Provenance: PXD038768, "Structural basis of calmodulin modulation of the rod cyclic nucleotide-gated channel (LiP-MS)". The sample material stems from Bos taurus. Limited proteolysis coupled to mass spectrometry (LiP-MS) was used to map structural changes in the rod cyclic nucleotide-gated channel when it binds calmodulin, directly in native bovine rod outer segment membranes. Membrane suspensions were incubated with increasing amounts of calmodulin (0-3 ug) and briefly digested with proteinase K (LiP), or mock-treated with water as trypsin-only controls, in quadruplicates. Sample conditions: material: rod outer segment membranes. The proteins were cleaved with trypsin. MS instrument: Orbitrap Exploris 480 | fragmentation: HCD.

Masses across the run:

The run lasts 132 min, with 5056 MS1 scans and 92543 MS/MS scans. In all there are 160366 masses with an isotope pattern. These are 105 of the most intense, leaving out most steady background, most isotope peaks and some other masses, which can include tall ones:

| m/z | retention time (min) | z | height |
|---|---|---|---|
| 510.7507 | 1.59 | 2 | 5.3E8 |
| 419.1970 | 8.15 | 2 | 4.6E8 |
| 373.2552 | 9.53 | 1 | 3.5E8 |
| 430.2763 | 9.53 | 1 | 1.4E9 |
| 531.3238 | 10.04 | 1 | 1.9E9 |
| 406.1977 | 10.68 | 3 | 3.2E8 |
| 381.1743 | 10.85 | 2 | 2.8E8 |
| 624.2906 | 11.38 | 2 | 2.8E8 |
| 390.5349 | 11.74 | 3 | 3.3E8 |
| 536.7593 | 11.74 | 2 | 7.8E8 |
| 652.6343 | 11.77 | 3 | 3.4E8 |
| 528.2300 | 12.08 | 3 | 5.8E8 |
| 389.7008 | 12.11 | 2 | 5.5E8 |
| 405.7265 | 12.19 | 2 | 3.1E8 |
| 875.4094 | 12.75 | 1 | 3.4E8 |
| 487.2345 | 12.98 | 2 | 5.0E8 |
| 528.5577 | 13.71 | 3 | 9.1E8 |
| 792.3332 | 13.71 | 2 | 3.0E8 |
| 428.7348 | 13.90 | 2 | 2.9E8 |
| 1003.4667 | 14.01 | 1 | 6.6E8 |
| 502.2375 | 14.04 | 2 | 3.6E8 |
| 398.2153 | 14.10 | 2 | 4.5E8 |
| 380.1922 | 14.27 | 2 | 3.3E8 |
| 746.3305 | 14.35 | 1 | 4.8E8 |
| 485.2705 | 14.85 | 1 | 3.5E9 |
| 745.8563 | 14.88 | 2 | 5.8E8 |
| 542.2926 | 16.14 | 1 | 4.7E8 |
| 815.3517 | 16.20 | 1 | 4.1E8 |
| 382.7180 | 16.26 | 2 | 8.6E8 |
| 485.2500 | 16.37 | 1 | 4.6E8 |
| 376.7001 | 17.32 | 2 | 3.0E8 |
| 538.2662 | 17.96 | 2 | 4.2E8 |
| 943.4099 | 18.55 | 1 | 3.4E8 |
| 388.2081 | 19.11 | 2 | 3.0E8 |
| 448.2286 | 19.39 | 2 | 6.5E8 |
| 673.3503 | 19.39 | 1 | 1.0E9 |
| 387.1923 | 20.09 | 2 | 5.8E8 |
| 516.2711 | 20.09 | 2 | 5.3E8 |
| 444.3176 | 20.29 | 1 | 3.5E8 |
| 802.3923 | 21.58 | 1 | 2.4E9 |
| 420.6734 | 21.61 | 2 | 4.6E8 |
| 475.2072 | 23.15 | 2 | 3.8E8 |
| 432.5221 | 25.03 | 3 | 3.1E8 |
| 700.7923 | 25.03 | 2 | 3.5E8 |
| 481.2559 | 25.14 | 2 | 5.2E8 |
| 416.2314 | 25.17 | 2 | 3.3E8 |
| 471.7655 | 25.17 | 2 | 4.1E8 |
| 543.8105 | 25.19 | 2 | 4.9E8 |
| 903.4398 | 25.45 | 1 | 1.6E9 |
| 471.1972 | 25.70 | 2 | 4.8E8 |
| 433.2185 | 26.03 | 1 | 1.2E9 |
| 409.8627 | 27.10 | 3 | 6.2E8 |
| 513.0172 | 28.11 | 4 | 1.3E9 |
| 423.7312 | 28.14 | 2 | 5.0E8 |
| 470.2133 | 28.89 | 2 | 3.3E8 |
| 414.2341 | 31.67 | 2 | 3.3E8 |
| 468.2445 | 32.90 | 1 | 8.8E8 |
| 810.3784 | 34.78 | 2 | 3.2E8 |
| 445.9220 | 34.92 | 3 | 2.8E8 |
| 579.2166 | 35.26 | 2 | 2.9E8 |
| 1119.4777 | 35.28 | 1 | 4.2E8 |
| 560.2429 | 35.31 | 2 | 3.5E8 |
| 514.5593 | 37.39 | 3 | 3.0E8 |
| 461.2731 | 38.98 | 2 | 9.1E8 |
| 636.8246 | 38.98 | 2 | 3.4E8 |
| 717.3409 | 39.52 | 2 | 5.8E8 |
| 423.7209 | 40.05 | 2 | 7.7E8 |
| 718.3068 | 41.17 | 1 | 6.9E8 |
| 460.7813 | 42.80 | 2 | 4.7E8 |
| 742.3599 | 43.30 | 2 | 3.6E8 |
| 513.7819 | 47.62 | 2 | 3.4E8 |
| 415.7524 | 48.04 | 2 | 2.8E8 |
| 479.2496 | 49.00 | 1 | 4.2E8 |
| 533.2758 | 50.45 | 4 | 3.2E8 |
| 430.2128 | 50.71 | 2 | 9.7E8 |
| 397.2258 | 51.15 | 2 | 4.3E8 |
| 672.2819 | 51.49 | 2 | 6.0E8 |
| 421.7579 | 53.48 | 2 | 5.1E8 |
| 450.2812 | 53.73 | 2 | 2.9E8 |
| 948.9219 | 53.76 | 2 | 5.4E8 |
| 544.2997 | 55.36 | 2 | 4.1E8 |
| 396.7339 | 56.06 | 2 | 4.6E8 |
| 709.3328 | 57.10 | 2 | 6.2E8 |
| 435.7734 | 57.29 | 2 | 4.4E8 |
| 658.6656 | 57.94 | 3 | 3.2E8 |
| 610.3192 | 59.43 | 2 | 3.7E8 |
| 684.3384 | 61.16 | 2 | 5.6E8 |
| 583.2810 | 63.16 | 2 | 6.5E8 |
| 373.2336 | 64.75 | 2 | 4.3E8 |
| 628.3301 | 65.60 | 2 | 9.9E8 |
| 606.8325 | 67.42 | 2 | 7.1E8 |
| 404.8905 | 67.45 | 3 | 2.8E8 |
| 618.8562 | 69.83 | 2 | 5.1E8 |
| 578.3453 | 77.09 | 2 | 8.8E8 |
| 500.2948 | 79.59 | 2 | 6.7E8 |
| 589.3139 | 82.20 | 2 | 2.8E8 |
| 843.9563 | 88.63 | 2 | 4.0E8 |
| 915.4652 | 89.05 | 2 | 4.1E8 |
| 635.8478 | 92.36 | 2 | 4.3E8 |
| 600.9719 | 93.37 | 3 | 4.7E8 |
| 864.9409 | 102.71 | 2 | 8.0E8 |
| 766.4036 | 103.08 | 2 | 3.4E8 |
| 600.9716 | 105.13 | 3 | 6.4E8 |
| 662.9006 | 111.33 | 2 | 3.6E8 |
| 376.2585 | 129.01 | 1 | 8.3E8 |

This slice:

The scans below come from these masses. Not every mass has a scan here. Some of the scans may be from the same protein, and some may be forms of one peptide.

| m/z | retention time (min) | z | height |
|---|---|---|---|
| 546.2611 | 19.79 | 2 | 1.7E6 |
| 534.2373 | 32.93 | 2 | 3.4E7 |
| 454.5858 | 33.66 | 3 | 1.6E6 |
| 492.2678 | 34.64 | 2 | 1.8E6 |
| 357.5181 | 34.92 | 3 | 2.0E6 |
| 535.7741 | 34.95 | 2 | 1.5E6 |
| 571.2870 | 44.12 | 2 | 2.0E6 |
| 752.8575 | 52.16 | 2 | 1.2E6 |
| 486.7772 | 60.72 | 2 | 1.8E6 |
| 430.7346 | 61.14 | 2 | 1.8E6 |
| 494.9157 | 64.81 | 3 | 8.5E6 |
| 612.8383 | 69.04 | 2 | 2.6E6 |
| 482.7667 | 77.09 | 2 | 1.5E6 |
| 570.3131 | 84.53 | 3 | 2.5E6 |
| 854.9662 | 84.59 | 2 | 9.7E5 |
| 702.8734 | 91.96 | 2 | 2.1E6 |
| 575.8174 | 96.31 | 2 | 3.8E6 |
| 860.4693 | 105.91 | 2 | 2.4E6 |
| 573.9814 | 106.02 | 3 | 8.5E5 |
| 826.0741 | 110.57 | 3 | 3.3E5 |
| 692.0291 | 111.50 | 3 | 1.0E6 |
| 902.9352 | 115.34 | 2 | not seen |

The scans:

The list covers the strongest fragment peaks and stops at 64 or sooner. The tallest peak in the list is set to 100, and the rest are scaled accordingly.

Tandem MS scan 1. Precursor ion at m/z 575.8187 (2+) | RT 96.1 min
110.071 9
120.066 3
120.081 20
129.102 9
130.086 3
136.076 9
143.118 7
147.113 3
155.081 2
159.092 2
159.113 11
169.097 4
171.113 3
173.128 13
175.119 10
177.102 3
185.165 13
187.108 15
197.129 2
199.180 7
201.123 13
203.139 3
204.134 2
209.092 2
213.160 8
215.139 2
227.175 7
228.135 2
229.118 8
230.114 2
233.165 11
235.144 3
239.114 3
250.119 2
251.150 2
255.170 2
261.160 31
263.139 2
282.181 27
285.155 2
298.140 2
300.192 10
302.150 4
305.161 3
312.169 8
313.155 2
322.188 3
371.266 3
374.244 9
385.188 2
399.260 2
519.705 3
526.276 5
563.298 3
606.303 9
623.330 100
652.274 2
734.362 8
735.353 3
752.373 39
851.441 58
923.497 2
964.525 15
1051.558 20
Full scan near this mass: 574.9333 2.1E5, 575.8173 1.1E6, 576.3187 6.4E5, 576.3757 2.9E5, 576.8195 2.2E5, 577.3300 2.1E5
Proposed peptide: VSIVEPGFFR - 99%
Labelled peaks:
110.071 9 ?
120.066 3 ?
120.081 20 F immonium
129.102 9 ?
130.086 3 ?
136.076 9 ?
143.118 7 ?
147.113 3 ?
155.081 2 int(PG)
159.092 2 ?
159.113 11 a2
169.097 4 b2-H2O
171.113 3 ?
173.128 13 int(SI-CO)
175.119 10 y1
177.102 3 ?
185.165 13 int(IV-CO)
187.108 15 b2
197.129 2 ?
199.180 7 ?
201.123 13 int(SI)
203.139 3 ?
204.134 2 ?
209.092 2 ?
213.160 8 int(IV)
215.139 2 ?
227.175 7 ?
228.135 2 ?
229.118 8 int(VE)
230.114 2 ?
233.165 11 ?
235.144 3 ?
239.114 3 ?
250.119 2 ?
251.150 2 ?
255.170 2 ?
261.160 31 ?
263.139 2 ?
282.181 27 b3-H2O
285.155 2 ?
298.140 2 ?
300.192 10 b3
302.150 4 int(PGF)
305.161 3 y2-NH3
312.169 8 y5^2
313.155 2 ?
322.188 3 y2
371.266 3 a4
374.244 9 ?
385.188 2 ?
399.260 2 b4
519.705 3 ?
526.276 5 y4
563.298 3 ?
606.303 9 y5-NH3
623.330 100 y5
652.274 2 ?
734.362 8 y6-H2O
735.353 3 y6-NH3
752.373 39 y6
851.441 58 y7
923.497 2 ?
964.525 15 y8
1051.558 20 y9

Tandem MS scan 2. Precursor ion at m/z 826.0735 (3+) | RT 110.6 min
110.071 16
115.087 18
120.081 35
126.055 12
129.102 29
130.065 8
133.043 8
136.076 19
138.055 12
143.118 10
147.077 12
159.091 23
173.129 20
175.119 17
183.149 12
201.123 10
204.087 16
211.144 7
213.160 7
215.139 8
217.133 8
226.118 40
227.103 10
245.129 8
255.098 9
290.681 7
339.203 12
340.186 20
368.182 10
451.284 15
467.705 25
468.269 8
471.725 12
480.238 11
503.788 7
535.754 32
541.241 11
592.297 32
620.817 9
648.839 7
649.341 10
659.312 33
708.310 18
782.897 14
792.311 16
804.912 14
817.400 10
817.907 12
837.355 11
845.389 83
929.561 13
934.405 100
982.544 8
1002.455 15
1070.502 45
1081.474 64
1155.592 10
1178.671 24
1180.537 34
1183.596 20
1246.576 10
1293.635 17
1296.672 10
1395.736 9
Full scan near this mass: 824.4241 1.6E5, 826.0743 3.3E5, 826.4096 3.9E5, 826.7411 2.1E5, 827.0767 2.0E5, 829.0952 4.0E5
Proposed peptide: RATSGGEWPQILVFPEGTC(+57.02)TNR - 99%
Labelled peaks:
110.071 16 ?
115.087 18 ?
120.081 35 F immonium
126.055 12 ?
129.102 29 ?
130.065 8 ?
133.043 8 C(cam) immonium
136.076 19 ?
138.055 12 ?
143.118 10 ?
147.077 12 ?
159.091 23 W immonium
173.129 20 ?
175.119 17 y1
183.149 12 ?
201.123 10 ?
204.087 16 ?
211.144 7 ?
213.160 7 int(LV)
215.139 8 ?
217.133 8 int(FP-CO)
226.118 40 int(PQ)
227.103 10 int(PE)
245.129 8 int(FP)
255.098 9 ?
290.681 7 ?
339.203 12 int(PQI)
340.186 20 ?
368.182 10 ?
451.284 15 ?
467.705 25 y8^2
468.269 8 ?
471.725 12 b9^2
480.238 11 ?
503.788 7 ?
535.754 32 b10^2
541.241 11 y9^2
592.297 32 b11^2
620.817 9 ?
648.839 7 b12^2
649.341 10 b12^2 iso1
659.312 33 b7
708.310 18 y6
782.897 14 ?
792.311 16 ?
804.912 14 ?
817.400 10 a8
817.907 12 ?
837.355 11 y7
845.389 83 b8
929.561 13 ?
934.405 100 y8
982.544 8 ?
1002.455 15 ?
1070.502 45 b10
1081.474 64 y9
1155.592 10 a11
1178.671 24 ?
1180.537 34 y10
1183.596 20 b11
1246.576 10 ?
1293.635 17 y11
1296.672 10 b12
1395.736 9 b13

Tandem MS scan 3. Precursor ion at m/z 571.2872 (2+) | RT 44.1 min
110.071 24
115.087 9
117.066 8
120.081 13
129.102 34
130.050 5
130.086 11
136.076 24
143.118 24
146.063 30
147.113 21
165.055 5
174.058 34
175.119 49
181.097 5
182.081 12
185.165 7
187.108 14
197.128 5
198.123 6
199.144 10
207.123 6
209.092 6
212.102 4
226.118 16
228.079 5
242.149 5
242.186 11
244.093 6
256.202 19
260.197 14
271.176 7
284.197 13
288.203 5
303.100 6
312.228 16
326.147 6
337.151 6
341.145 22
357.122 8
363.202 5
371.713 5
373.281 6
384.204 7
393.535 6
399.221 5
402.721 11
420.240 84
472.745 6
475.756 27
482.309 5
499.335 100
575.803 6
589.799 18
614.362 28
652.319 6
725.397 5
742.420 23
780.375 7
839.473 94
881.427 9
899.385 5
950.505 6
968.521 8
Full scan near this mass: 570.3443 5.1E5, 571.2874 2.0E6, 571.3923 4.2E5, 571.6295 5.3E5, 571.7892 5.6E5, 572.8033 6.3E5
Proposed peptide: (+42.01)-MEPQDPVKR - 99%
Labelled peaks:
110.071 24 ?
115.087 9 ?
117.066 8 ?
120.081 13 ?
129.102 34 ?
130.050 5 ?
130.086 11 ?
136.076 24 ?
143.118 24 ?
146.063 30 a1
147.113 21 ?
165.055 5 ?
174.058 34 b1
175.119 49 y1
181.097 5 ?
182.081 12 ?
185.165 7 ?
187.108 14 ?
197.128 5 int(PV)
198.123 6 int(PQ-CO)
199.144 10 ?
207.123 6 ?
209.092 6 ?
212.102 4 ?
226.118 16 int(PQ)
228.079 5 ?
242.149 5 ?
242.186 11 ?
244.093 6 int(QD)
256.202 19 ?
260.197 14 ?
271.176 7 ?
284.197 13 ?
288.203 5 ?
303.100 6 b2
312.228 16 ?
326.147 6 ?
337.151 6 ?
341.145 22 int(PQD)
357.122 8 ?
363.202 5 y6-NH3^2
371.713 5 y6^2
373.281 6 ?
384.204 7 ?
393.535 6 ?
399.221 5 ?
402.721 11 ?
420.240 84 y7^2
472.745 6 ?
475.756 27 y8-H2O^2
482.309 5 y4-NH3
499.335 100 y4
575.803 6 ?
589.799 18 ?
614.362 28 y5
652.319 6 ?
725.397 5 y6-NH3
742.420 23 y6
780.375 7 ?
839.473 94 y7
881.427 9 ?
899.385 5 ?
950.505 6 y8-H2O
968.521 8 y8

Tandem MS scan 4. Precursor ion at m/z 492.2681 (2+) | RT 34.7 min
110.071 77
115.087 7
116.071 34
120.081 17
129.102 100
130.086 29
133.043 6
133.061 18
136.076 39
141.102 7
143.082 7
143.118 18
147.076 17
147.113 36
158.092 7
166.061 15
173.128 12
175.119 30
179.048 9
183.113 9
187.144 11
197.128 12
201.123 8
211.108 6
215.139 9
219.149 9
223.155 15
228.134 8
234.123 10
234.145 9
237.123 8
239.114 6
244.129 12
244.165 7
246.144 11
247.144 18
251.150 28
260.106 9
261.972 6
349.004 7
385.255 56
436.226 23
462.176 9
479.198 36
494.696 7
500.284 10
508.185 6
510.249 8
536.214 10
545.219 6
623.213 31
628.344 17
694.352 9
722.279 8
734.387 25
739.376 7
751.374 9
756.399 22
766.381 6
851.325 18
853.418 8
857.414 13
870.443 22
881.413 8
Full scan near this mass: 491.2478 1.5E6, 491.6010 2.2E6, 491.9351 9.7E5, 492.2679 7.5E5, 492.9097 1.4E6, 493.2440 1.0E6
Proposed peptide: INQQDPLR - 99%
Labelled peaks:
110.071 77 ?
115.087 7 ?
116.071 34 ?
120.081 17 ?
129.102 100 ?
130.086 29 ?
133.043 6 ?
133.061 18 ?
136.076 39 ?
141.102 7 ?
143.082 7 ?
143.118 18 ?
147.076 17 ?
147.113 36 ?
158.092 7 y1-NH3
166.061 15 ?
173.128 12 ?
175.119 30 y1
179.048 9 ?
183.113 9 ?
187.144 11 ?
197.128 12 ?
201.123 8 ?
211.108 6 b2-NH3
215.139 9 ?
219.149 9 ?
223.155 15 ?
228.134 8 b2
234.123 10 ?
234.145 9 ?
237.123 8 ?
239.114 6 ?
244.129 12 ?
244.165 7 ?
246.144 11 ?
247.144 18 ?
251.150 28 ?
260.106 9 ?
261.972 6 ?
349.004 7 ?
385.255 56 y3
436.226 23 ?
462.176 9 ?
479.198 36 ?
494.696 7 ?
500.284 10 y4
508.185 6 ?
510.249 8 ?
536.214 10 ?
545.219 6 ?
623.213 31 ?
628.344 17 y5
694.352 9 ?
722.279 8 ?
734.387 25 ?
739.376 7 y6-NH3
751.374 9 ?
756.399 22 y6
766.381 6 ?
851.325 18 ?
853.418 8 y7-NH3
857.414 13 ?
870.443 22 y7
881.413 8 ?

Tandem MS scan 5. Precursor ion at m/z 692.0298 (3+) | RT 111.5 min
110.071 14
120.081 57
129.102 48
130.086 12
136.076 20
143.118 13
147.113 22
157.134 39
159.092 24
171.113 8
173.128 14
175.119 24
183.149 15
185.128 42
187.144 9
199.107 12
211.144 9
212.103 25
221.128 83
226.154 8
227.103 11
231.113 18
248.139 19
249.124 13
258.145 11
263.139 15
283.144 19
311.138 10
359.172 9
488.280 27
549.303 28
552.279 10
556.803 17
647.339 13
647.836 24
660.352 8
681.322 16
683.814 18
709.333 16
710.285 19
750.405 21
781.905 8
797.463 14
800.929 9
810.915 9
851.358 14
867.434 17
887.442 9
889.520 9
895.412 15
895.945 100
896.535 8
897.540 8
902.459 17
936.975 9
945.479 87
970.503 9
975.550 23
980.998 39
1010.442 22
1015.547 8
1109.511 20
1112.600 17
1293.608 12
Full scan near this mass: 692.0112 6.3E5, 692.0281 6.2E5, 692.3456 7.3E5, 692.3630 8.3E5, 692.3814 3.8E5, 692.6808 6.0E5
Proposed peptide: LAVGNGLRPSIWEEFTER - 99%
Labelled peaks:
110.071 14 ?
120.081 57 F immonium
129.102 48 ?
130.086 12 ?
136.076 20 ?
143.118 13 ?
147.113 22 ?
157.134 39 a2
159.092 24 W immonium
171.113 8 ?
173.128 14 ?
175.119 24 y1
183.149 15 ?
185.128 42 b2
187.144 9 ?
199.107 12 ?
211.144 9 ?
212.103 25 ?
221.128 83 ?
226.154 8 ?
227.103 11 ?
231.113 18 ?
248.139 19 ?
249.124 13 ?
258.145 11 ?
263.139 15 ?
283.144 19 ?
311.138 10 ?
359.172 9 ?
488.280 27 ?
549.303 28 ?
552.279 10 y4
556.803 17 ?
647.339 13 ?
647.836 24 ?
660.352 8 ?
681.322 16 y5
683.814 18 ?
709.333 16 ?
710.285 19 ?
750.405 21 ?
781.905 8 y12^2
797.463 14 ?
800.929 9 ?
810.915 9 ?
851.358 14 ?
867.434 17 y14^2
887.442 9 ?
889.520 9 ?
895.412 15 ?
895.945 100 y15^2
896.535 8 ?
897.540 8 ?
902.459 17 ?
936.975 9 ?
945.479 87 y16^2
970.503 9 ?
975.550 23 ?
980.998 39 y17^2
1010.442 22 ?
1015.547 8 ?
1109.511 20 ?
1112.600 17 ?
1293.608 12 y10

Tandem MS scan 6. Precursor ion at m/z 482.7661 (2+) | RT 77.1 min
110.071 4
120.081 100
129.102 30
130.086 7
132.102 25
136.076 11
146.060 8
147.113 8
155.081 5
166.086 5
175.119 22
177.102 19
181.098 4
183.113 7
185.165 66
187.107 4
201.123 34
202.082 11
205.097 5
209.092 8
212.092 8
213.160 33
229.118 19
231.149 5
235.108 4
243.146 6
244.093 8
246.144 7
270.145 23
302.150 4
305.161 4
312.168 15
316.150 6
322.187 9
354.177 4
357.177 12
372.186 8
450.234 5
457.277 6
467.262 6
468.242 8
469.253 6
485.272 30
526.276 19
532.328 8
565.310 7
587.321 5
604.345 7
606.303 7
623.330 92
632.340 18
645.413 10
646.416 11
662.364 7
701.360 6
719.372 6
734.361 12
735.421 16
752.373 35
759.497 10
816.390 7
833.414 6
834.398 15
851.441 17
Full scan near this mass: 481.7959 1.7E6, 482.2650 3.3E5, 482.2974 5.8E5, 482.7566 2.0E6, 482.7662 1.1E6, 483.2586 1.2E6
Compared with scan 1, the neutral mass is about 186.11 Da lighter. Shared peaks include scan 1's y1, y2, y4, y5, y5^2, y6 and y7. Shifted by that mass: that scan's b4 to 213.160 (b2 here).
Proposed peptide: IVEPGFFR - 99%
Labelled peaks:
110.071 4 ?
120.081 100 F immonium
129.102 30 ?
130.086 7 ?
132.102 25 ?
136.076 11 ?
146.060 8 ?
147.113 8 ?
155.081 5 int(PG)
166.086 5 ?
175.119 22 y1
177.102 19 int(GF-CO)
181.098 4 ?
183.113 7 ?
185.165 66 a2
187.107 4 ?
201.123 34 int(VE-CO)
202.082 11 ?
205.097 5 int(GF)
209.092 8 ?
212.092 8 ?
213.160 33 b2
229.118 19 int(VE)
231.149 5 ?
235.108 4 ?
243.146 6 ?
244.093 8 ?
246.144 7 ?
270.145 23 ?
302.150 4 int(PGF)
305.161 4 y2-NH3
312.168 15 y5^2
316.150 6 ?
322.187 9 y2
354.177 4 ?
357.177 12 ?
372.186 8 ?
450.234 5 ?
457.277 6 ?
467.262 6 ?
468.242 8 ?
469.253 6 y3
485.272 30 ?
526.276 19 y4
532.328 8 ?
565.310 7 ?
587.321 5 ?
604.345 7 ?
606.303 7 y5-NH3
623.330 92 y5
632.340 18 ?
645.413 10 ?
646.416 11 ?
662.364 7 ?
701.360 6 ?
719.372 6 ?
734.361 12 y6-H2O
735.421 16 ?
752.373 35 y6
759.497 10 ?
816.390 7 ?
833.414 6 ?
834.398 15 ?
851.441 17 y7

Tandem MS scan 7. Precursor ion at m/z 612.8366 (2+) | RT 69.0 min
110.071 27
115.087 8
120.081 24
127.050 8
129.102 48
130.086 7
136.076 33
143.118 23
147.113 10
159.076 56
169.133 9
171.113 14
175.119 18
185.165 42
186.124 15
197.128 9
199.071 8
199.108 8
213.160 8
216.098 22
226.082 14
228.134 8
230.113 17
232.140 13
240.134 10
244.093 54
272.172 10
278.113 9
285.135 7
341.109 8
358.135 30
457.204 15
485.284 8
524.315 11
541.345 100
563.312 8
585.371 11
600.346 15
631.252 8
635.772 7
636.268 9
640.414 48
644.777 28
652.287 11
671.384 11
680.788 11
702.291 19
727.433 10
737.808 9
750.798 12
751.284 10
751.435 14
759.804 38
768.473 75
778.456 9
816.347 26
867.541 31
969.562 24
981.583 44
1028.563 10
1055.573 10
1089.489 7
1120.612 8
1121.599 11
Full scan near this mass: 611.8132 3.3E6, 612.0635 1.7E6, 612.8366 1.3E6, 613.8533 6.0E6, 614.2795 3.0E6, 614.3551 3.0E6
Proposed peptide: NENVQVPLVGR - 99%
Labelled peaks:
110.071 27 ?
115.087 8 ?
120.081 24 ?
127.050 8 ?
129.102 48 ?
130.086 7 ?
136.076 33 ?
143.118 23 ?
147.113 10 ?
159.076 56 ?
169.133 9 ?
171.113 14 ?
175.119 18 y1
185.165 42 ?
186.124 15 ?
197.128 9 ?
199.071 8 ?
199.108 8 ?
213.160 8 ?
216.098 22 a2
226.082 14 b2-H2O
228.134 8 ?
230.113 17 ?
232.140 13 y2
240.134 10 ?
244.093 54 b2
272.172 10 ?
278.113 9 ?
285.135 7 ?
341.109 8 b3-NH3
358.135 30 b3
457.204 15 b4
485.284 8 ?
524.315 11 y5-NH3
541.345 100 y5
563.312 8 ?
585.371 11 ?
600.346 15 ?
631.252 8 ?
635.772 7 ?
636.268 9 ?
640.414 48 y6
644.777 28 ?
652.287 11 ?
671.384 11 ?
680.788 11 ?
702.291 19 ?
727.433 10 ?
737.808 9 ?
750.798 12 ?
751.284 10 ?
751.435 14 ?
759.804 38 ?
768.473 75 y7
778.456 9 ?
816.347 26 ?
867.541 31 y8
969.562 24 ?
981.583 44 y9
1028.563 10 ?
1055.573 10 ?
1089.489 7 ?
1120.612 8 ?
1121.599 11 ?

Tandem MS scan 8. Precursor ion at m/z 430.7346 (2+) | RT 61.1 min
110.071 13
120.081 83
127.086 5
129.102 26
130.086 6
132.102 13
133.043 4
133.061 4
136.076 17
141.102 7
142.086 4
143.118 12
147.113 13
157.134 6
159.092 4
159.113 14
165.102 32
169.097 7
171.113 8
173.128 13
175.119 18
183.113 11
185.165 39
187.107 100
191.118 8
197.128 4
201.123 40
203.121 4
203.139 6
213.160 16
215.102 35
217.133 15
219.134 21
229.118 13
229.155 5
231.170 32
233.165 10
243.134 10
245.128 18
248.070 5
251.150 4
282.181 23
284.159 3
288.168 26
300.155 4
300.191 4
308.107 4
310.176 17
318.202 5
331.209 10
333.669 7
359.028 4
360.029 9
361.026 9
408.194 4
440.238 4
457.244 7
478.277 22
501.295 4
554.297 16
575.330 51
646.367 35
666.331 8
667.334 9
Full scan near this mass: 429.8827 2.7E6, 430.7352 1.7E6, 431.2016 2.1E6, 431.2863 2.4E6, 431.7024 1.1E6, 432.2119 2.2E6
Proposed peptide: DVAPFGVR - 98%
Labelled peaks:
110.071 13 ?
120.081 83 F immonium
127.086 5 ?
129.102 26 ?
130.086 6 ?
132.102 13 ?
133.043 4 ?
133.061 4 ?
136.076 17 ?
141.102 7 ?
142.086 4 ?
143.118 12 ?
147.113 13 ?
157.134 6 ?
159.092 4 ?
159.113 14 ?
165.102 32 ?
169.097 7 ?
171.113 8 ?
173.128 13 ?
175.119 18 y1
183.113 11 ?
185.165 39 ?
187.107 100 a2
191.118 8 ?
197.128 4 ?
201.123 40 ?
203.121 4 ?
203.139 6 ?
213.160 16 ?
215.102 35 b2
217.133 15 ?
219.134 21 ?
229.118 13 ?
229.155 5 ?
231.170 32 ?
233.165 10 ?
243.134 10 ?
245.128 18 ?
248.070 5 ?
251.150 4 ?
282.181 23 ?
284.159 3 ?
288.168 26 y5^2
300.155 4 ?
300.191 4 ?
308.107 4 ?
310.176 17 ?
318.202 5 ?
331.209 10 y3
333.669 7 ?
359.028 4 ?
360.029 9 ?
361.026 9 ?
408.194 4 ?
440.238 4 ?
457.244 7 ?
478.277 22 y4
501.295 4 ?
554.297 16 ?
575.330 51 y5
646.367 35 y6
666.331 8 ?
667.334 9 ?

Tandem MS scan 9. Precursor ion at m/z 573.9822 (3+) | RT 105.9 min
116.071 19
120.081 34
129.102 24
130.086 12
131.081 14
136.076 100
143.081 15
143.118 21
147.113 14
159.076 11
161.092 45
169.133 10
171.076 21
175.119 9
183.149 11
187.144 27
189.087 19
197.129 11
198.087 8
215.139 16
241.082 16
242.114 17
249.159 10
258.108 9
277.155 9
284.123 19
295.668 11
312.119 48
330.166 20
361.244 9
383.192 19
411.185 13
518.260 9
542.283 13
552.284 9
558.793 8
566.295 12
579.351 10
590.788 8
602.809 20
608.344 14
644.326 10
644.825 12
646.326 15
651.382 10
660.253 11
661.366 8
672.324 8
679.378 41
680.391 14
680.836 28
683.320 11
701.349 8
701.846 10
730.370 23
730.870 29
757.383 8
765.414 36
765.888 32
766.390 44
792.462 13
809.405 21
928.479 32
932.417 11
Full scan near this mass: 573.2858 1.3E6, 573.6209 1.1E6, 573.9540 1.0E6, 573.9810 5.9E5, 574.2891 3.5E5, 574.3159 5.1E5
Proposed peptide: LPPATQALYGEAFLTK - 90%
Labelled peaks:
116.071 19 y2-NH3^2
120.081 34 F immonium
129.102 24 y1-H2O
130.086 12 y1-NH3
131.081 14 ?
136.076 100 Y immonium
143.081 15 ?
143.118 21 ?
147.113 14 y1
159.076 11 ?
161.092 45 ?
169.133 10 ?
171.076 21 ?
175.119 9 ?
183.149 11 a2
187.144 27 ?
189.087 19 ?
197.129 11 ?
198.087 8 ?
215.139 16 ?
241.082 16 ?
242.114 17 ?
249.159 10 ?
258.108 9 int(GEA)
277.155 9 ?
284.123 19 ?
295.668 11 ?
312.119 48 ?
330.166 20 ?
361.244 9 y3
383.192 19 ?
411.185 13 ?
518.260 9 ?
542.283 13 ?
552.284 9 ?
558.793 8 ?
566.295 12 int(PPATQA)
579.351 10 y5
590.788 8 ?
602.809 20 ?
608.344 14 b6
644.326 10 ?
644.825 12 ?
646.326 15 ?
651.382 10 a7
660.253 11 ?
661.366 8 b7-H2O
672.324 8 ?
679.378 41 b7
680.391 14 ?
680.836 28 ?
683.320 11 ?
701.349 8 ?
701.846 10 ?
730.370 23 ?
730.870 29 ?
757.383 8 ?
765.414 36 y7
765.888 32 ?
766.390 44 ?
792.462 13 b8
809.405 21 ?
928.479 32 y8
932.417 11 ?

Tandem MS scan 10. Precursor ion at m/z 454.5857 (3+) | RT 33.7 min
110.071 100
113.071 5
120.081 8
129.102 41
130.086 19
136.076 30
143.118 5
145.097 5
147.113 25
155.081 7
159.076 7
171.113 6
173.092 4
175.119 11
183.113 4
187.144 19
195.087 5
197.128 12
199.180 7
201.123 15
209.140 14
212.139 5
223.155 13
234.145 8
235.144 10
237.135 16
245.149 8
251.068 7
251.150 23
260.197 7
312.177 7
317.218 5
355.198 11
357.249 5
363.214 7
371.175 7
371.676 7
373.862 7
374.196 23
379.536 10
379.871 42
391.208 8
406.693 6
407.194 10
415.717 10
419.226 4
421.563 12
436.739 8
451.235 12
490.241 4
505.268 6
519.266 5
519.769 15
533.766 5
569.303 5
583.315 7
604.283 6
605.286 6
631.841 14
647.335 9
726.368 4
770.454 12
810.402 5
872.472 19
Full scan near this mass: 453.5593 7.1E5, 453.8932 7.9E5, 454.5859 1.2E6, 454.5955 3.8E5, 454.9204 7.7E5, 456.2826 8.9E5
Proposed peptide: VPGVHPEKEELK - 99%
Labelled peaks:
110.071 100 H immonium
113.071 5 ?
120.081 8 ?
129.102 41 y1-H2O
130.086 19 y1-NH3
136.076 30 ?
143.118 5 ?
145.097 5 ?
147.113 25 y1
155.081 7 ?
159.076 7 ?
171.113 6 ?
173.092 4 ?
175.119 11 ?
183.113 4 ?
187.144 19 ?
195.087 5 ?
197.128 12 b2
199.180 7 ?
201.123 15 ?
209.140 14 ?
212.139 5 ?
223.155 13 ?
234.145 8 ?
235.144 10 ?
237.135 16 ?
245.149 8 ?
251.068 7 ?
251.150 23 ?
260.197 7 y2
312.177 7 ?
317.218 5 ?
355.198 11 int(PEK)
357.249 5 ?
363.214 7 ?
371.175 7 ?
371.676 7 ?
373.862 7 ?
374.196 23 ?
379.536 10 ?
379.871 42 ?
391.208 8 int(PGVH)
406.693 6 ?
407.194 10 ?
415.717 10 ?
419.226 4 ?
421.563 12 y11^3
436.739 8 y7^2
451.235 12 ?
490.241 4 ?
505.268 6 y8^2
519.266 5 ?
519.769 15 ?
533.766 5 ?
569.303 5 ?
583.315 7 y10^2
604.283 6 ?
605.286 6 ?
631.841 14 y11^2
647.335 9 ?
726.368 4 int(PEKEEL)
770.454 12 ?
810.402 5 ?
872.472 19 y7

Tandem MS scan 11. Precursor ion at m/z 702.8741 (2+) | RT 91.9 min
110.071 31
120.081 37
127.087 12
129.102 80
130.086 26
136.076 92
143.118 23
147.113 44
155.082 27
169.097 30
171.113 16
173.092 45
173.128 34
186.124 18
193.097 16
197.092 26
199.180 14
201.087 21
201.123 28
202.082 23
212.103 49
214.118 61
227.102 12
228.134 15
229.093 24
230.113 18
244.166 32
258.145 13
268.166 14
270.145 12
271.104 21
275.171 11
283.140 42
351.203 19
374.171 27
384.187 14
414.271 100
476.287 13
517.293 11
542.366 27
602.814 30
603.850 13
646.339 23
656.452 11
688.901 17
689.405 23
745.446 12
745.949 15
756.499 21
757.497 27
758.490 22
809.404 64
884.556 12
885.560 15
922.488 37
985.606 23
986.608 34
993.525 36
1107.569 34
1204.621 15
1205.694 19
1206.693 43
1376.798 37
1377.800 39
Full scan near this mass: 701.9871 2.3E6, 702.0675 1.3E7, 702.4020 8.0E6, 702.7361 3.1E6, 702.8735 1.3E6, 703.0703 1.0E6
Proposed peptide: LSPNALYEELQK - 99%
Labelled peaks:
110.071 31 ?
120.081 37 ?
127.087 12 ?
129.102 80 y1-H2O
130.086 26 y1-NH3
136.076 92 Y immonium
143.118 23 ?
147.113 44 y1
155.082 27 ?
169.097 30 ?
171.113 16 ?
173.092 45 ?
173.128 34 a2
186.124 18 ?
193.097 16 ?
197.092 26 ?
199.180 14 ?
201.087 21 ?
201.123 28 b2
202.082 23 ?
212.103 49 ?
214.118 61 ?
227.102 12 ?
228.134 15 ?
229.093 24 ?
230.113 18 ?
244.166 32 ?
258.145 13 y2-NH3
268.166 14 ?
270.145 12 ?
271.104 21 ?
275.171 11 y2
283.140 42 int(PNA)
351.203 19 ?
374.171 27 ?
384.187 14 ?
414.271 100 ?
476.287 13 ?
517.293 11 y4
542.366 27 ?
602.814 30 y10^2
603.850 13 ?
646.339 23 y5
656.452 11 ?
688.901 17 ?
689.405 23 ?
745.446 12 ?
745.949 15 ?
756.499 21 ?
757.497 27 ?
758.490 22 ?
809.404 64 y6
884.556 12 ?
885.560 15 ?
922.488 37 y7
985.606 23 ?
986.608 34 ?
993.525 36 y8
1107.569 34 y9
1204.621 15 y10
1205.694 19 ?
1206.693 43 ?
1376.798 37 ?
1377.800 39 ?

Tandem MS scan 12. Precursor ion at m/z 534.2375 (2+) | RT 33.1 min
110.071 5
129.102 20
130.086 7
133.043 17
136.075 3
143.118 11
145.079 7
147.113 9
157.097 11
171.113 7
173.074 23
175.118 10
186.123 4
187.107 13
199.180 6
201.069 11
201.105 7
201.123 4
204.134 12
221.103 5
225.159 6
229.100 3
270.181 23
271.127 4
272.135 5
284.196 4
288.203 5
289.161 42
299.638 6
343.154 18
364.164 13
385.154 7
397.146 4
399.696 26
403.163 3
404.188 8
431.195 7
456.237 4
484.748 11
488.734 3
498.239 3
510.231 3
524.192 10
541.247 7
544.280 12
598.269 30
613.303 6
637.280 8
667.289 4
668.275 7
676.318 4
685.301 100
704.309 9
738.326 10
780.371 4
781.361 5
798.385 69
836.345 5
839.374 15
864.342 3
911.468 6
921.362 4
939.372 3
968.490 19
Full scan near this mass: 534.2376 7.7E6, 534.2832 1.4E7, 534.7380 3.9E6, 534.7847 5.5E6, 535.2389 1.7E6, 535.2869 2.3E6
Proposed peptide: none found
A peptide near this m/z would explain some peaks: VGILSGHDNR (2+), giving b2 at 157.097, y1 at 175.118, b3 at 270.181, y2 at 289.161, y3 at 404.188, y4 at 541.247, y5 at 598.269, y6 at 685.301, y7 at 798.385, y8 at 911.468, y9 at 968.490

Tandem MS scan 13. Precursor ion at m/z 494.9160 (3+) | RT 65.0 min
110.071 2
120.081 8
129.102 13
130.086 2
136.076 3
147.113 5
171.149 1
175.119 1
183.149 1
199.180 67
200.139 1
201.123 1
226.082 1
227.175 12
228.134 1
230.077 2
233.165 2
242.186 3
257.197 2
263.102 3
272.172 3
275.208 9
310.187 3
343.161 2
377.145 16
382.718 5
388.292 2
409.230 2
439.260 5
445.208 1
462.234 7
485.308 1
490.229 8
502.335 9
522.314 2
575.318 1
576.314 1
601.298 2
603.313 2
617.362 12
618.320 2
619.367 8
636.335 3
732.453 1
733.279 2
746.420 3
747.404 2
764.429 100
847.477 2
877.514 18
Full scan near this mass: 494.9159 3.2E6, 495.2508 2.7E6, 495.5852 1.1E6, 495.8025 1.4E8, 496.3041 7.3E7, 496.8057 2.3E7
Proposed peptide: LLYNLEMEQMAK - 90%
Labelled peaks:
110.071 2 ?
120.081 8 ?
129.102 13 y1-H2O
130.086 2 y1-NH3
136.076 3 Y immonium
147.113 5 y1
171.149 1 ?
175.119 1 ?
183.149 1 ?
199.180 67 a2
200.139 1 y2-H2O
201.123 1 y2-NH3
226.082 1 ?
227.175 12 b2
228.134 1 ?
230.077 2 ?
233.165 2 ?
242.186 3 ?
257.197 2 ?
263.102 3 ?
272.172 3 ?
275.208 9 ?
310.187 3 ?
343.161 2 ?
377.145 16 ?
382.718 5 ?
388.292 2 ?
409.230 2 ?
439.260 5 ?
445.208 1 ?
462.234 7 ?
485.308 1 ?
490.229 8 y8^2
502.335 9 ?
522.314 2 ?
575.318 1 ?
576.314 1 ?
601.298 2 ?
603.313 2 ?
617.362 12 b5
618.320 2 ?
619.367 8 ?
636.335 3 ?
732.453 1 ?
733.279 2 ?
746.420 3 b6
747.404 2 ?
764.429 100 ?
847.477 2 ?
877.514 18 ?

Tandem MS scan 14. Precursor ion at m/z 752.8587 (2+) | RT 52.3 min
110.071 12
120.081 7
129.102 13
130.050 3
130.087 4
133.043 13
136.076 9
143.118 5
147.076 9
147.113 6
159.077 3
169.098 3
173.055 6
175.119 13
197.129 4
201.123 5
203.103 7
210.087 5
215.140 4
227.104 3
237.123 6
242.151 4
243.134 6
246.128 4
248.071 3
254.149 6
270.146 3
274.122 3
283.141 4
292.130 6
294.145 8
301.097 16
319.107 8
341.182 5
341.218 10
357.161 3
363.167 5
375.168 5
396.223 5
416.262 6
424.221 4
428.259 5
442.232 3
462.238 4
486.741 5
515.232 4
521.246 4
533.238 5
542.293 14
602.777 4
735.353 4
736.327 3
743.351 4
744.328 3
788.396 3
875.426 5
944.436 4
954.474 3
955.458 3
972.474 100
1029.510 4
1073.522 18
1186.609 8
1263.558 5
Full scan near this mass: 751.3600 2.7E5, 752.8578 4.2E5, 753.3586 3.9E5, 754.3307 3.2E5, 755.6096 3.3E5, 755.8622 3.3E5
Proposed peptide: ASC(+57.02)LTPSGAEDLQR - 99%
Labelled peaks:
110.071 12 ?
120.081 7 ?
129.102 13 ?
130.050 3 ?
130.087 4 ?
133.043 13 C(cam) immonium
136.076 9 ?
143.118 5 ?
147.076 9 ?
147.113 6 ?
159.077 3 b2
169.098 3 ?
173.055 6 ?
175.119 13 y1
197.129 4 int(LT-H2O)
201.123 5 ?
203.103 7 ?
210.087 5 ?
215.140 4 int(LT)
227.104 3 ?
237.123 6 ?
242.151 4 int(LQ)
243.134 6 ?
246.128 4 int(C(+57.02)L-CO)
248.071 3 int(SC(+57.02))
254.149 6 ?
270.146 3 ?
274.122 3 int(C(+57.02)L)
283.141 4 ?
292.130 6 ?
294.145 8 ?
301.097 16 b3-H2O
319.107 8 b3
341.182 5 ?
341.218 10 ?
357.161 3 int(C(+57.02)LT-H2O)
363.167 5 ?
375.168 5 int(C(+57.02)LT)
396.223 5 ?
416.262 6 y3
424.221 4 ?
428.259 5 ?
442.232 3 ?
462.238 4 ?
486.741 5 y9^2
515.232 4 b5-H2O
521.246 4 ?
533.238 5 b5
542.293 14 ?
602.777 4 ?
735.353 4 ?
736.327 3 ?
743.351 4 ?
744.328 3 ?
788.396 3 y7
875.426 5 y8
944.436 4 ?
954.474 3 ?
955.458 3 ?
972.474 100 y9
1029.510 4 ?
1073.522 18 y10
1186.609 8 y11
1263.558 5 ?

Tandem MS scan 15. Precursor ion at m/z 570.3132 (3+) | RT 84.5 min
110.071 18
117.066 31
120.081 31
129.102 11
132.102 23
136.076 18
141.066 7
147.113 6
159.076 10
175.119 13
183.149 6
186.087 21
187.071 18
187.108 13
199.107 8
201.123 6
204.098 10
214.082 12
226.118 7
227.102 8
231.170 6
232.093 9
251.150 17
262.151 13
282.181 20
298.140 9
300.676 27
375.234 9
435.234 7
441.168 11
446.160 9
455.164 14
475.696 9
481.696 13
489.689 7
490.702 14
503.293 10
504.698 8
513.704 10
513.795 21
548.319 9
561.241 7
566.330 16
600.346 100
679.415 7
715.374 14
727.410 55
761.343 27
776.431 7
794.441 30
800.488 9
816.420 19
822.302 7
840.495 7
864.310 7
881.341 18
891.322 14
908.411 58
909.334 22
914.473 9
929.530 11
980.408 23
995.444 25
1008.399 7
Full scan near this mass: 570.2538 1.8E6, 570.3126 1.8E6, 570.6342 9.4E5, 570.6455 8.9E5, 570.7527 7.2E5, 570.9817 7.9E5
Proposed peptide: LHTTLLDVTDPQSIR - 99%
Labelled peaks:
110.071 18 H immonium
117.066 31 ?
120.081 31 ?
129.102 11 ?
132.102 23 ?
136.076 18 ?
141.066 7 ?
147.113 6 ?
159.076 10 ?
175.119 13 y1
183.149 6 ?
186.087 21 ?
187.071 18 ?
187.108 13 ?
199.107 8 ?
201.123 6 ?
204.098 10 ?
214.082 12 ?
226.118 7 ?
227.102 8 ?
231.170 6 ?
232.093 9 ?
251.150 17 b2
262.151 13 ?
282.181 20 ?
298.140 9 ?
300.676 27 y5^2
375.234 9 y3
435.234 7 b4-H2O
441.168 11 ?
446.160 9 ?
455.164 14 ?
475.696 9 ?
481.696 13 ?
489.689 7 ?
490.702 14 ?
503.293 10 y4
504.698 8 ?
513.704 10 ?
513.795 21 ?
548.319 9 b5-H2O
561.241 7 ?
566.330 16 b5
600.346 100 y5
679.415 7 b6
715.374 14 y6
727.410 55 ?
761.343 27 ?
776.431 7 b7-H2O
794.441 30 b7
800.488 9 ?
816.420 19 y7
822.302 7 ?
840.495 7 ?
864.310 7 ?
881.341 18 ?
891.322 14 ?
908.411 58 ?
909.334 22 ?
914.473 9 ?
929.530 11 ?
980.408 23 ?
995.444 25 ?
1008.399 7 ?

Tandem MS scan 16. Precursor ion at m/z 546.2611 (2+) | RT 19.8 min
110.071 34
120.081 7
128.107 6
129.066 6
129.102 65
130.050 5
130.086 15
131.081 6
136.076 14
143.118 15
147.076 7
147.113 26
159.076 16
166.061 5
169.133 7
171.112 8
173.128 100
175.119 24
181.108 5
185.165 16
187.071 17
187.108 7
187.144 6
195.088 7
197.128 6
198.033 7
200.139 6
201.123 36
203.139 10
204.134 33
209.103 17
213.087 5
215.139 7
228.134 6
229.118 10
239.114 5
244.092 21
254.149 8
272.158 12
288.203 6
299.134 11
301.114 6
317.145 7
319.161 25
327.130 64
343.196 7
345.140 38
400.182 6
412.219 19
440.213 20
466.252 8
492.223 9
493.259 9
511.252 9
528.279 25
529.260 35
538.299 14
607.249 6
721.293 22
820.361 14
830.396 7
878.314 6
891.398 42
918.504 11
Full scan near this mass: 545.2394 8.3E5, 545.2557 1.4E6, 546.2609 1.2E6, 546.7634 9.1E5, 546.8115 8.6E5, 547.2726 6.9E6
Proposed peptide: unknown

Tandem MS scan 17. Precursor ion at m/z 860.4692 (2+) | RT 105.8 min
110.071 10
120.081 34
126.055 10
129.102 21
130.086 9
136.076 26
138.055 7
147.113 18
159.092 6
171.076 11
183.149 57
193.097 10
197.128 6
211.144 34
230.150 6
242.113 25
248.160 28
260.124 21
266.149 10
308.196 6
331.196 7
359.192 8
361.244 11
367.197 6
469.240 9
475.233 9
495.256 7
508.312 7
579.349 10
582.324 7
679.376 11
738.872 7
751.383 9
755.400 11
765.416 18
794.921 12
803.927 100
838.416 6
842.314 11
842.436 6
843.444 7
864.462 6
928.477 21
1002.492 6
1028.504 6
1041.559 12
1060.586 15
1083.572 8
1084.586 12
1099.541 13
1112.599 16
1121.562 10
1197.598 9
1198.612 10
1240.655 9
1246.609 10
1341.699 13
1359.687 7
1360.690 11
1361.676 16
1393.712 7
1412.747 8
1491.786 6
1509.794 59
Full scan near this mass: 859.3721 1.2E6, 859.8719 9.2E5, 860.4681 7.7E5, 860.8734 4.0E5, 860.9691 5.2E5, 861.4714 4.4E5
The same neutral mass as scan 9, at another charge and at about the same time. The peaks in common include scan 9's b7, y1, y3, y5, y7 and y8.
Proposed peptide: LPPATQALYGEAFLTK - 99%
Labelled peaks:
110.071 10 ?
120.081 34 F immonium
126.055 10 ?
129.102 21 y1-H2O
130.086 9 y1-NH3
136.076 26 Y immonium
138.055 7 ?
147.113 18 y1
159.092 6 ?
171.076 11 ?
183.149 57 a2
193.097 10 ?
197.128 6 ?
211.144 34 b2
230.150 6 y2-H2O
242.113 25 ?
248.160 28 y2
260.124 21 ?
266.149 10 int(PPA)
308.196 6 b3
331.196 7 ?
359.192 8 ?
361.244 11 y3
367.197 6 int(PPAT)
469.240 9 int(PATQA)
475.233 9 ?
495.256 7 int(PPATQ)
508.312 7 y4
579.349 10 y5
582.324 7 int(PATQAL)
679.376 11 b7
738.872 7 ?
751.383 9 ?
755.400 11 y14^2
765.416 18 y7
794.921 12 y15-H2O^2
803.927 100 y15^2
838.416 6 ?
842.314 11 ?
842.436 6 ?
843.444 7 ?
864.462 6 ?
928.477 21 y8
1002.492 6 ?
1028.504 6 ?
1041.559 12 y9
1060.586 15 ?
1083.572 8 ?
1084.586 12 ?
1099.541 13 ?
1112.599 16 y10
1121.562 10 ?
1197.598 9 ?
1198.612 10 ?
1240.655 9 y11
1246.609 10 ?
1341.699 13 y12
1359.687 7 b13
1360.690 11 b13 iso1
1361.676 16 ?
1393.712 7 ?
1412.747 8 y13
1491.786 6 y14-H2O
1509.794 59 y14

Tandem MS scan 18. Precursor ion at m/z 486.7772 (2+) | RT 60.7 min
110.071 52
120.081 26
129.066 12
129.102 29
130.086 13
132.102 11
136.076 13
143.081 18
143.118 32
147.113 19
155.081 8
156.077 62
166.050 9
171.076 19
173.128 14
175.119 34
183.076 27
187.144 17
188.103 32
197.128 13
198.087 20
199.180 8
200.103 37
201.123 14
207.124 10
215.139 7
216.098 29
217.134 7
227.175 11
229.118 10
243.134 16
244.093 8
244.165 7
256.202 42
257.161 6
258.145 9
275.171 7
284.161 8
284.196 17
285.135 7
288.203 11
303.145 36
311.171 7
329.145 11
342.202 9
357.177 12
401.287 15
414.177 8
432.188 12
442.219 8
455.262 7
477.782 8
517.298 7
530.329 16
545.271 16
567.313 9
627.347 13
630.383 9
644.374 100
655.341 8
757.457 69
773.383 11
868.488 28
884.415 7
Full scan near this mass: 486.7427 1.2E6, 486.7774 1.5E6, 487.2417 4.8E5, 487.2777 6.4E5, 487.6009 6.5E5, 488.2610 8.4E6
Proposed peptide: NTINEIIR - 95%
Labelled peaks:
110.071 52 ?
120.081 26 ?
129.066 12 ?
129.102 29 ?
130.086 13 ?
132.102 11 ?
136.076 13 ?
143.081 18 ?
143.118 32 ?
147.113 19 ?
155.081 8 ?
156.077 62 ?
166.050 9 ?
171.076 19 ?
173.128 14 ?
175.119 34 y1
183.076 27 ?
187.144 17 ?
188.103 32 a2
197.128 13 ?
198.087 20 b2-H2O
199.180 8 ?
200.103 37 ?
201.123 14 ?
207.124 10 ?
215.139 7 ?
216.098 29 b2
217.134 7 ?
227.175 11 ?
229.118 10 ?
243.134 16 ?
244.093 8 ?
244.165 7 ?
256.202 42 ?
257.161 6 ?
258.145 9 ?
275.171 7 ?
284.161 8 ?
284.196 17 ?
285.135 7 ?
288.203 11 y2
303.145 36 ?
311.171 7 b3-H2O
329.145 11 ?
342.202 9 ?
357.177 12 int(INE)
401.287 15 y3
414.177 8 ?
432.188 12 ?
442.219 8 ?
455.262 7 ?
477.782 8 ?
517.298 7 ?
530.329 16 y4
545.271 16 ?
567.313 9 ?
627.347 13 y5-NH3
630.383 9 ?
644.374 100 y5
655.341 8 ?
757.457 69 y6
773.383 11 ?
868.488 28 ?
884.415 7 ?

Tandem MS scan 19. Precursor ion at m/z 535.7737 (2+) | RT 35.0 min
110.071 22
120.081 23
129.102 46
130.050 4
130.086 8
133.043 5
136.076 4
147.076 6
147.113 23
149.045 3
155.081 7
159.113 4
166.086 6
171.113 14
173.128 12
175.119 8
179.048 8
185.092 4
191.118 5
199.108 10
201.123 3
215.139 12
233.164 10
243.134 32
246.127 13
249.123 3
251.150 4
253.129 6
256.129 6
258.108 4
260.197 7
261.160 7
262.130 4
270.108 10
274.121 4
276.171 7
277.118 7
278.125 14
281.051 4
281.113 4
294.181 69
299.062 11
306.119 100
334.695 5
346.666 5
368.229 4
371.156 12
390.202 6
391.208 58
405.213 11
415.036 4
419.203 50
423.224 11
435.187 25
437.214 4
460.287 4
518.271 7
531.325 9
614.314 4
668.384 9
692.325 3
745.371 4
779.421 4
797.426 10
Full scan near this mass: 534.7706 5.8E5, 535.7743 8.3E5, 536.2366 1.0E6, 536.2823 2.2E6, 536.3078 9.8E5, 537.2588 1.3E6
Proposed peptide: C(+57.02)LEHALTAR - 90%
Labelled peaks:
110.071 22 H immonium
120.081 23 ?
129.102 46 ?
130.050 4 ?
130.086 8 ?
133.043 5 a1
136.076 4 ?
147.076 6 ?
147.113 23 ?
149.045 3 ?
155.081 7 ?
159.113 4 ?
166.086 6 ?
171.113 14 ?
173.128 12 ?
175.119 8 y1
179.048 8 ?
185.092 4 ?
191.118 5 ?
199.108 10 ?
201.123 3 ?
215.139 12 ?
233.164 10 ?
243.134 32 ?
246.127 13 a2
249.123 3 ?
251.150 4 ?
253.129 6 ?
256.129 6 ?
258.108 4 ?
260.197 7 ?
261.160 7 ?
262.130 4 ?
270.108 10 ?
274.121 4 b2
276.171 7 ?
277.118 7 ?
278.125 14 ?
281.051 4 ?
281.113 4 ?
294.181 69 ?
299.062 11 ?
306.119 100 ?
334.695 5 y6^2
346.666 5 ?
368.229 4 ?
371.156 12 ?
390.202 6 ?
391.208 58 ?
405.213 11 ?
415.036 4 ?
419.203 50 ?
423.224 11 ?
435.187 25 ?
437.214 4 ?
460.287 4 y4
518.271 7 ?
531.325 9 y5
614.314 4 ?
668.384 9 y6
692.325 3 ?
745.371 4 ?
779.421 4 y7-H2O
797.426 10 y7

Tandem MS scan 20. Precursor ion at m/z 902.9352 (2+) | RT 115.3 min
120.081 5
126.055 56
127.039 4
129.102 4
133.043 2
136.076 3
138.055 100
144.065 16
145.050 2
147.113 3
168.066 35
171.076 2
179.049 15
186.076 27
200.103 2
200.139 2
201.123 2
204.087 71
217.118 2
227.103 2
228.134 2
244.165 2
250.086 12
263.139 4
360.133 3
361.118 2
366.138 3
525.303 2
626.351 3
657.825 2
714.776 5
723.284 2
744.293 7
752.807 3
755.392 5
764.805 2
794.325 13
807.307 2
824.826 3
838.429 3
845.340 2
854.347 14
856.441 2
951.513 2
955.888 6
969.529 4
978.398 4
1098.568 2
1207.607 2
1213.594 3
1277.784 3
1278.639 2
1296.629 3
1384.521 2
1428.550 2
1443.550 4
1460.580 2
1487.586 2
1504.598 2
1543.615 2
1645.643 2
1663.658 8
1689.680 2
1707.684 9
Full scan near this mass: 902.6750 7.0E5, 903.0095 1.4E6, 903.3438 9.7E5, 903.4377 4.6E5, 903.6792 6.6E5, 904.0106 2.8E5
Proposed peptide: TPVTNLETLEDTLQAC(+57.02) - 90%
Labelled peaks:
120.081 5 ?
126.055 56 ?
127.039 4 ?
129.102 4 ?
133.043 2 C(cam) immonium
136.076 3 ?
138.055 100 ?
144.065 16 ?
145.050 2 ?
147.113 3 ?
168.066 35 ?
171.076 2 ?
179.049 15 y1
186.076 27 ?
200.103 2 ?
200.139 2 ?
201.123 2 ?
204.087 71 ?
217.118 2 ?
227.103 2 ?
228.134 2 ?
244.165 2 ?
250.086 12 y2
263.139 4 ?
360.133 3 y3-H2O
361.118 2 y3-NH3
366.138 3 ?
525.303 2 ?
626.351 3 b6
657.825 2 ?
714.776 5 ?
723.284 2 ?
744.293 7 ?
752.807 3 ?
755.392 5 b7
764.805 2 ?
794.325 13 ?
807.307 2 ?
824.826 3 ?
838.429 3 b8-H2O
845.340 2 ?
854.347 14 ?
856.441 2 b8
951.513 2 b9-H2O
955.888 6 ?
969.529 4 b9
978.398 4 ?
1098.568 2 b10
1207.607 2 ?
1213.594 3 b11
1277.784 3 ?
1278.639 2 ?
1296.629 3 b12-H2O
1384.521 2 ?
1428.550 2 ?
1443.550 4 ?
1460.580 2 ?
1487.586 2 ?
1504.598 2 ?
1543.615 2 ?
1645.643 2 ?
1663.658 8 ?
1689.680 2 ?
1707.684 9 ?

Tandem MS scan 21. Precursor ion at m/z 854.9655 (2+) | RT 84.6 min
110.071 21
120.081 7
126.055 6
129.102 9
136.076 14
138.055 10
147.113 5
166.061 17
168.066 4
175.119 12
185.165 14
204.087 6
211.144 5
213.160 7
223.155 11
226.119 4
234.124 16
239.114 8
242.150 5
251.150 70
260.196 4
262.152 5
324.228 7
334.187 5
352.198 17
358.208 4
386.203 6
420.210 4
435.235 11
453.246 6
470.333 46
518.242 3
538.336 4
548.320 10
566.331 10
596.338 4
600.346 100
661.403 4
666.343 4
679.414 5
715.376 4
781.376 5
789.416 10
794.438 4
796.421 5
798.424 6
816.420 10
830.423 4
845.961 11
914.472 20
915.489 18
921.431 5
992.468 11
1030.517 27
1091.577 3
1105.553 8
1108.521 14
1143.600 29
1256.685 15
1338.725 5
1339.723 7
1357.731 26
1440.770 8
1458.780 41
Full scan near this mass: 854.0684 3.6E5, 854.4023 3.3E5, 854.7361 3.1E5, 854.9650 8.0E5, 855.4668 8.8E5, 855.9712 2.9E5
Same neutral mass as scan 15, at another charge and at about the same time. The peaks in common include that scan's b2, b5, b6, b7, y1, y5, y6 and y7.
Proposed peptide: LHTTLLDVTDPQSIR - 99%
Labelled peaks:
110.071 21 H immonium
120.081 7 ?
126.055 6 ?
129.102 9 ?
136.076 14 ?
138.055 10 ?
147.113 5 ?
166.061 17 ?
168.066 4 ?
175.119 12 y1
185.165 14 ?
204.087 6 ?
211.144 5 ?
213.160 7 ?
223.155 11 a2
226.119 4 int(PQ)
234.124 16 ?
239.114 8 int(HT)
242.150 5 ?
251.150 70 b2
260.196 4 ?
262.152 5 ?
324.228 7 ?
334.187 5 b3-H2O
352.198 17 b3
358.208 4 y3-NH3
386.203 6 ?
420.210 4 ?
435.235 11 b4-H2O
453.246 6 b4
470.333 46 ?
518.242 3 ?
538.336 4 a5
548.320 10 b5-H2O
566.331 10 b5
596.338 4 ?
600.346 100 y5
661.403 4 b6-H2O
666.343 4 ?
679.414 5 b6
715.376 4 y6
781.376 5 ?
789.416 10 y14-H2O^2
794.438 4 b7
796.421 5 ?
798.424 6 y14^2
816.420 10 y7
830.423 4 ?
845.961 11 p-H2O^2
914.472 20 ?
915.489 18 y8
921.431 5 ?
992.468 11 ?
1030.517 27 y9
1091.577 3 b10-H2O
1105.553 8 ?
1108.521 14 ?
1143.600 29 y10
1256.685 15 y11
1338.725 5 ?
1339.723 7 y12-H2O
1357.731 26 y12
1440.770 8 y13-H2O
1458.780 41 y13

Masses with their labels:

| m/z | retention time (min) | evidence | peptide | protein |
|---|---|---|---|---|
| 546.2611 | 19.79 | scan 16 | no label | - |
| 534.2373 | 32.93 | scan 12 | no label | - |
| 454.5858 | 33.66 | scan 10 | VPGVHPEKEELK | SLC2A5 |
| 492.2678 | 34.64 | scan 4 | INQQDPLR | SLC27A1 |
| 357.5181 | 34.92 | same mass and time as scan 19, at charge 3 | C(+57.02)LEHALTAR | RDH5 |
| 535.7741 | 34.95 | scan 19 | C(+57.02)LEHALTAR | RDH5 |
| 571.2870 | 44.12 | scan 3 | (+42.01)-MEPQDPVKR | SLC2A5 |
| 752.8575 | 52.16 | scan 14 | ASC(+57.02)LTPSGAEDLQR | RDH5 |
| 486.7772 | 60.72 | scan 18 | NTINEIIR | LPCAT2 |
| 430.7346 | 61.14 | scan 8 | DVAPFGVR | RDH5 |
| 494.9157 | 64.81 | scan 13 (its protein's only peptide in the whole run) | LLYNLEMEQMAK | ARFGEF1 (rests on one peptide) |
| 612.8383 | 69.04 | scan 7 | NENVQVPLVGR | LPCAT2 |
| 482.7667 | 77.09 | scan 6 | IVEPGFFR | RDH5 |
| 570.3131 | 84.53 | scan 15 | LHTTLLDVTDPQSIR | RDH5 |
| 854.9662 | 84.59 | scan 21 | LHTTLLDVTDPQSIR | RDH5 |
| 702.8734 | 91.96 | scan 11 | LSPNALYEELQK | SLC27A1 |
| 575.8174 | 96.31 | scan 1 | VSIVEPGFFR | RDH5 |
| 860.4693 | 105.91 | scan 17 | LPPATQALYGEAFLTK | RDH5 |
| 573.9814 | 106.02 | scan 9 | LPPATQALYGEAFLTK | RDH5 |
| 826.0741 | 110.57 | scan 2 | RATSGGEWPQILVFPEGTC(+57.02)TNR | LPCAT2 |
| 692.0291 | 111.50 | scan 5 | LAVGNGLRPSIWEEFTER | SLC27A1 |
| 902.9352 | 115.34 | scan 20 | TPVTNLETLEDTLQAC(+57.02) | RDH5 |

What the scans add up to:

- Scans 1, 6, 8, 9, 14, 15, 17, 19, 20 and 21: 8 peptides of Retinol dehydrogenase 5 (RDH5, Q27979). These scans cover residues 57-70, 76-90, 192-225, 229-244 and 267-275 of its 318 residues.
- Scans 2, 7 and 18: 3 peptides of Lysophosphatidylcholine acyltransferase 2 (LPCAT2, E1B770). These scans cover residues 140-150 and 170-199 of its 530 residues.
- Scans 3 and 10: 2 peptides of Solute carrier family 2, facilitated glucose transporter member 5 (SLC2A5, P58353). These scans cover residues 1-9 and 481-492 of its 501 residues.
- Scans 4, 5 and 11: 3 peptides of Long-chain fatty acid transport protein 1 (SLC27A1, Q3ZKN0). These scans cover residues 360-377, 454-461 and 563-574 of its 646 residues.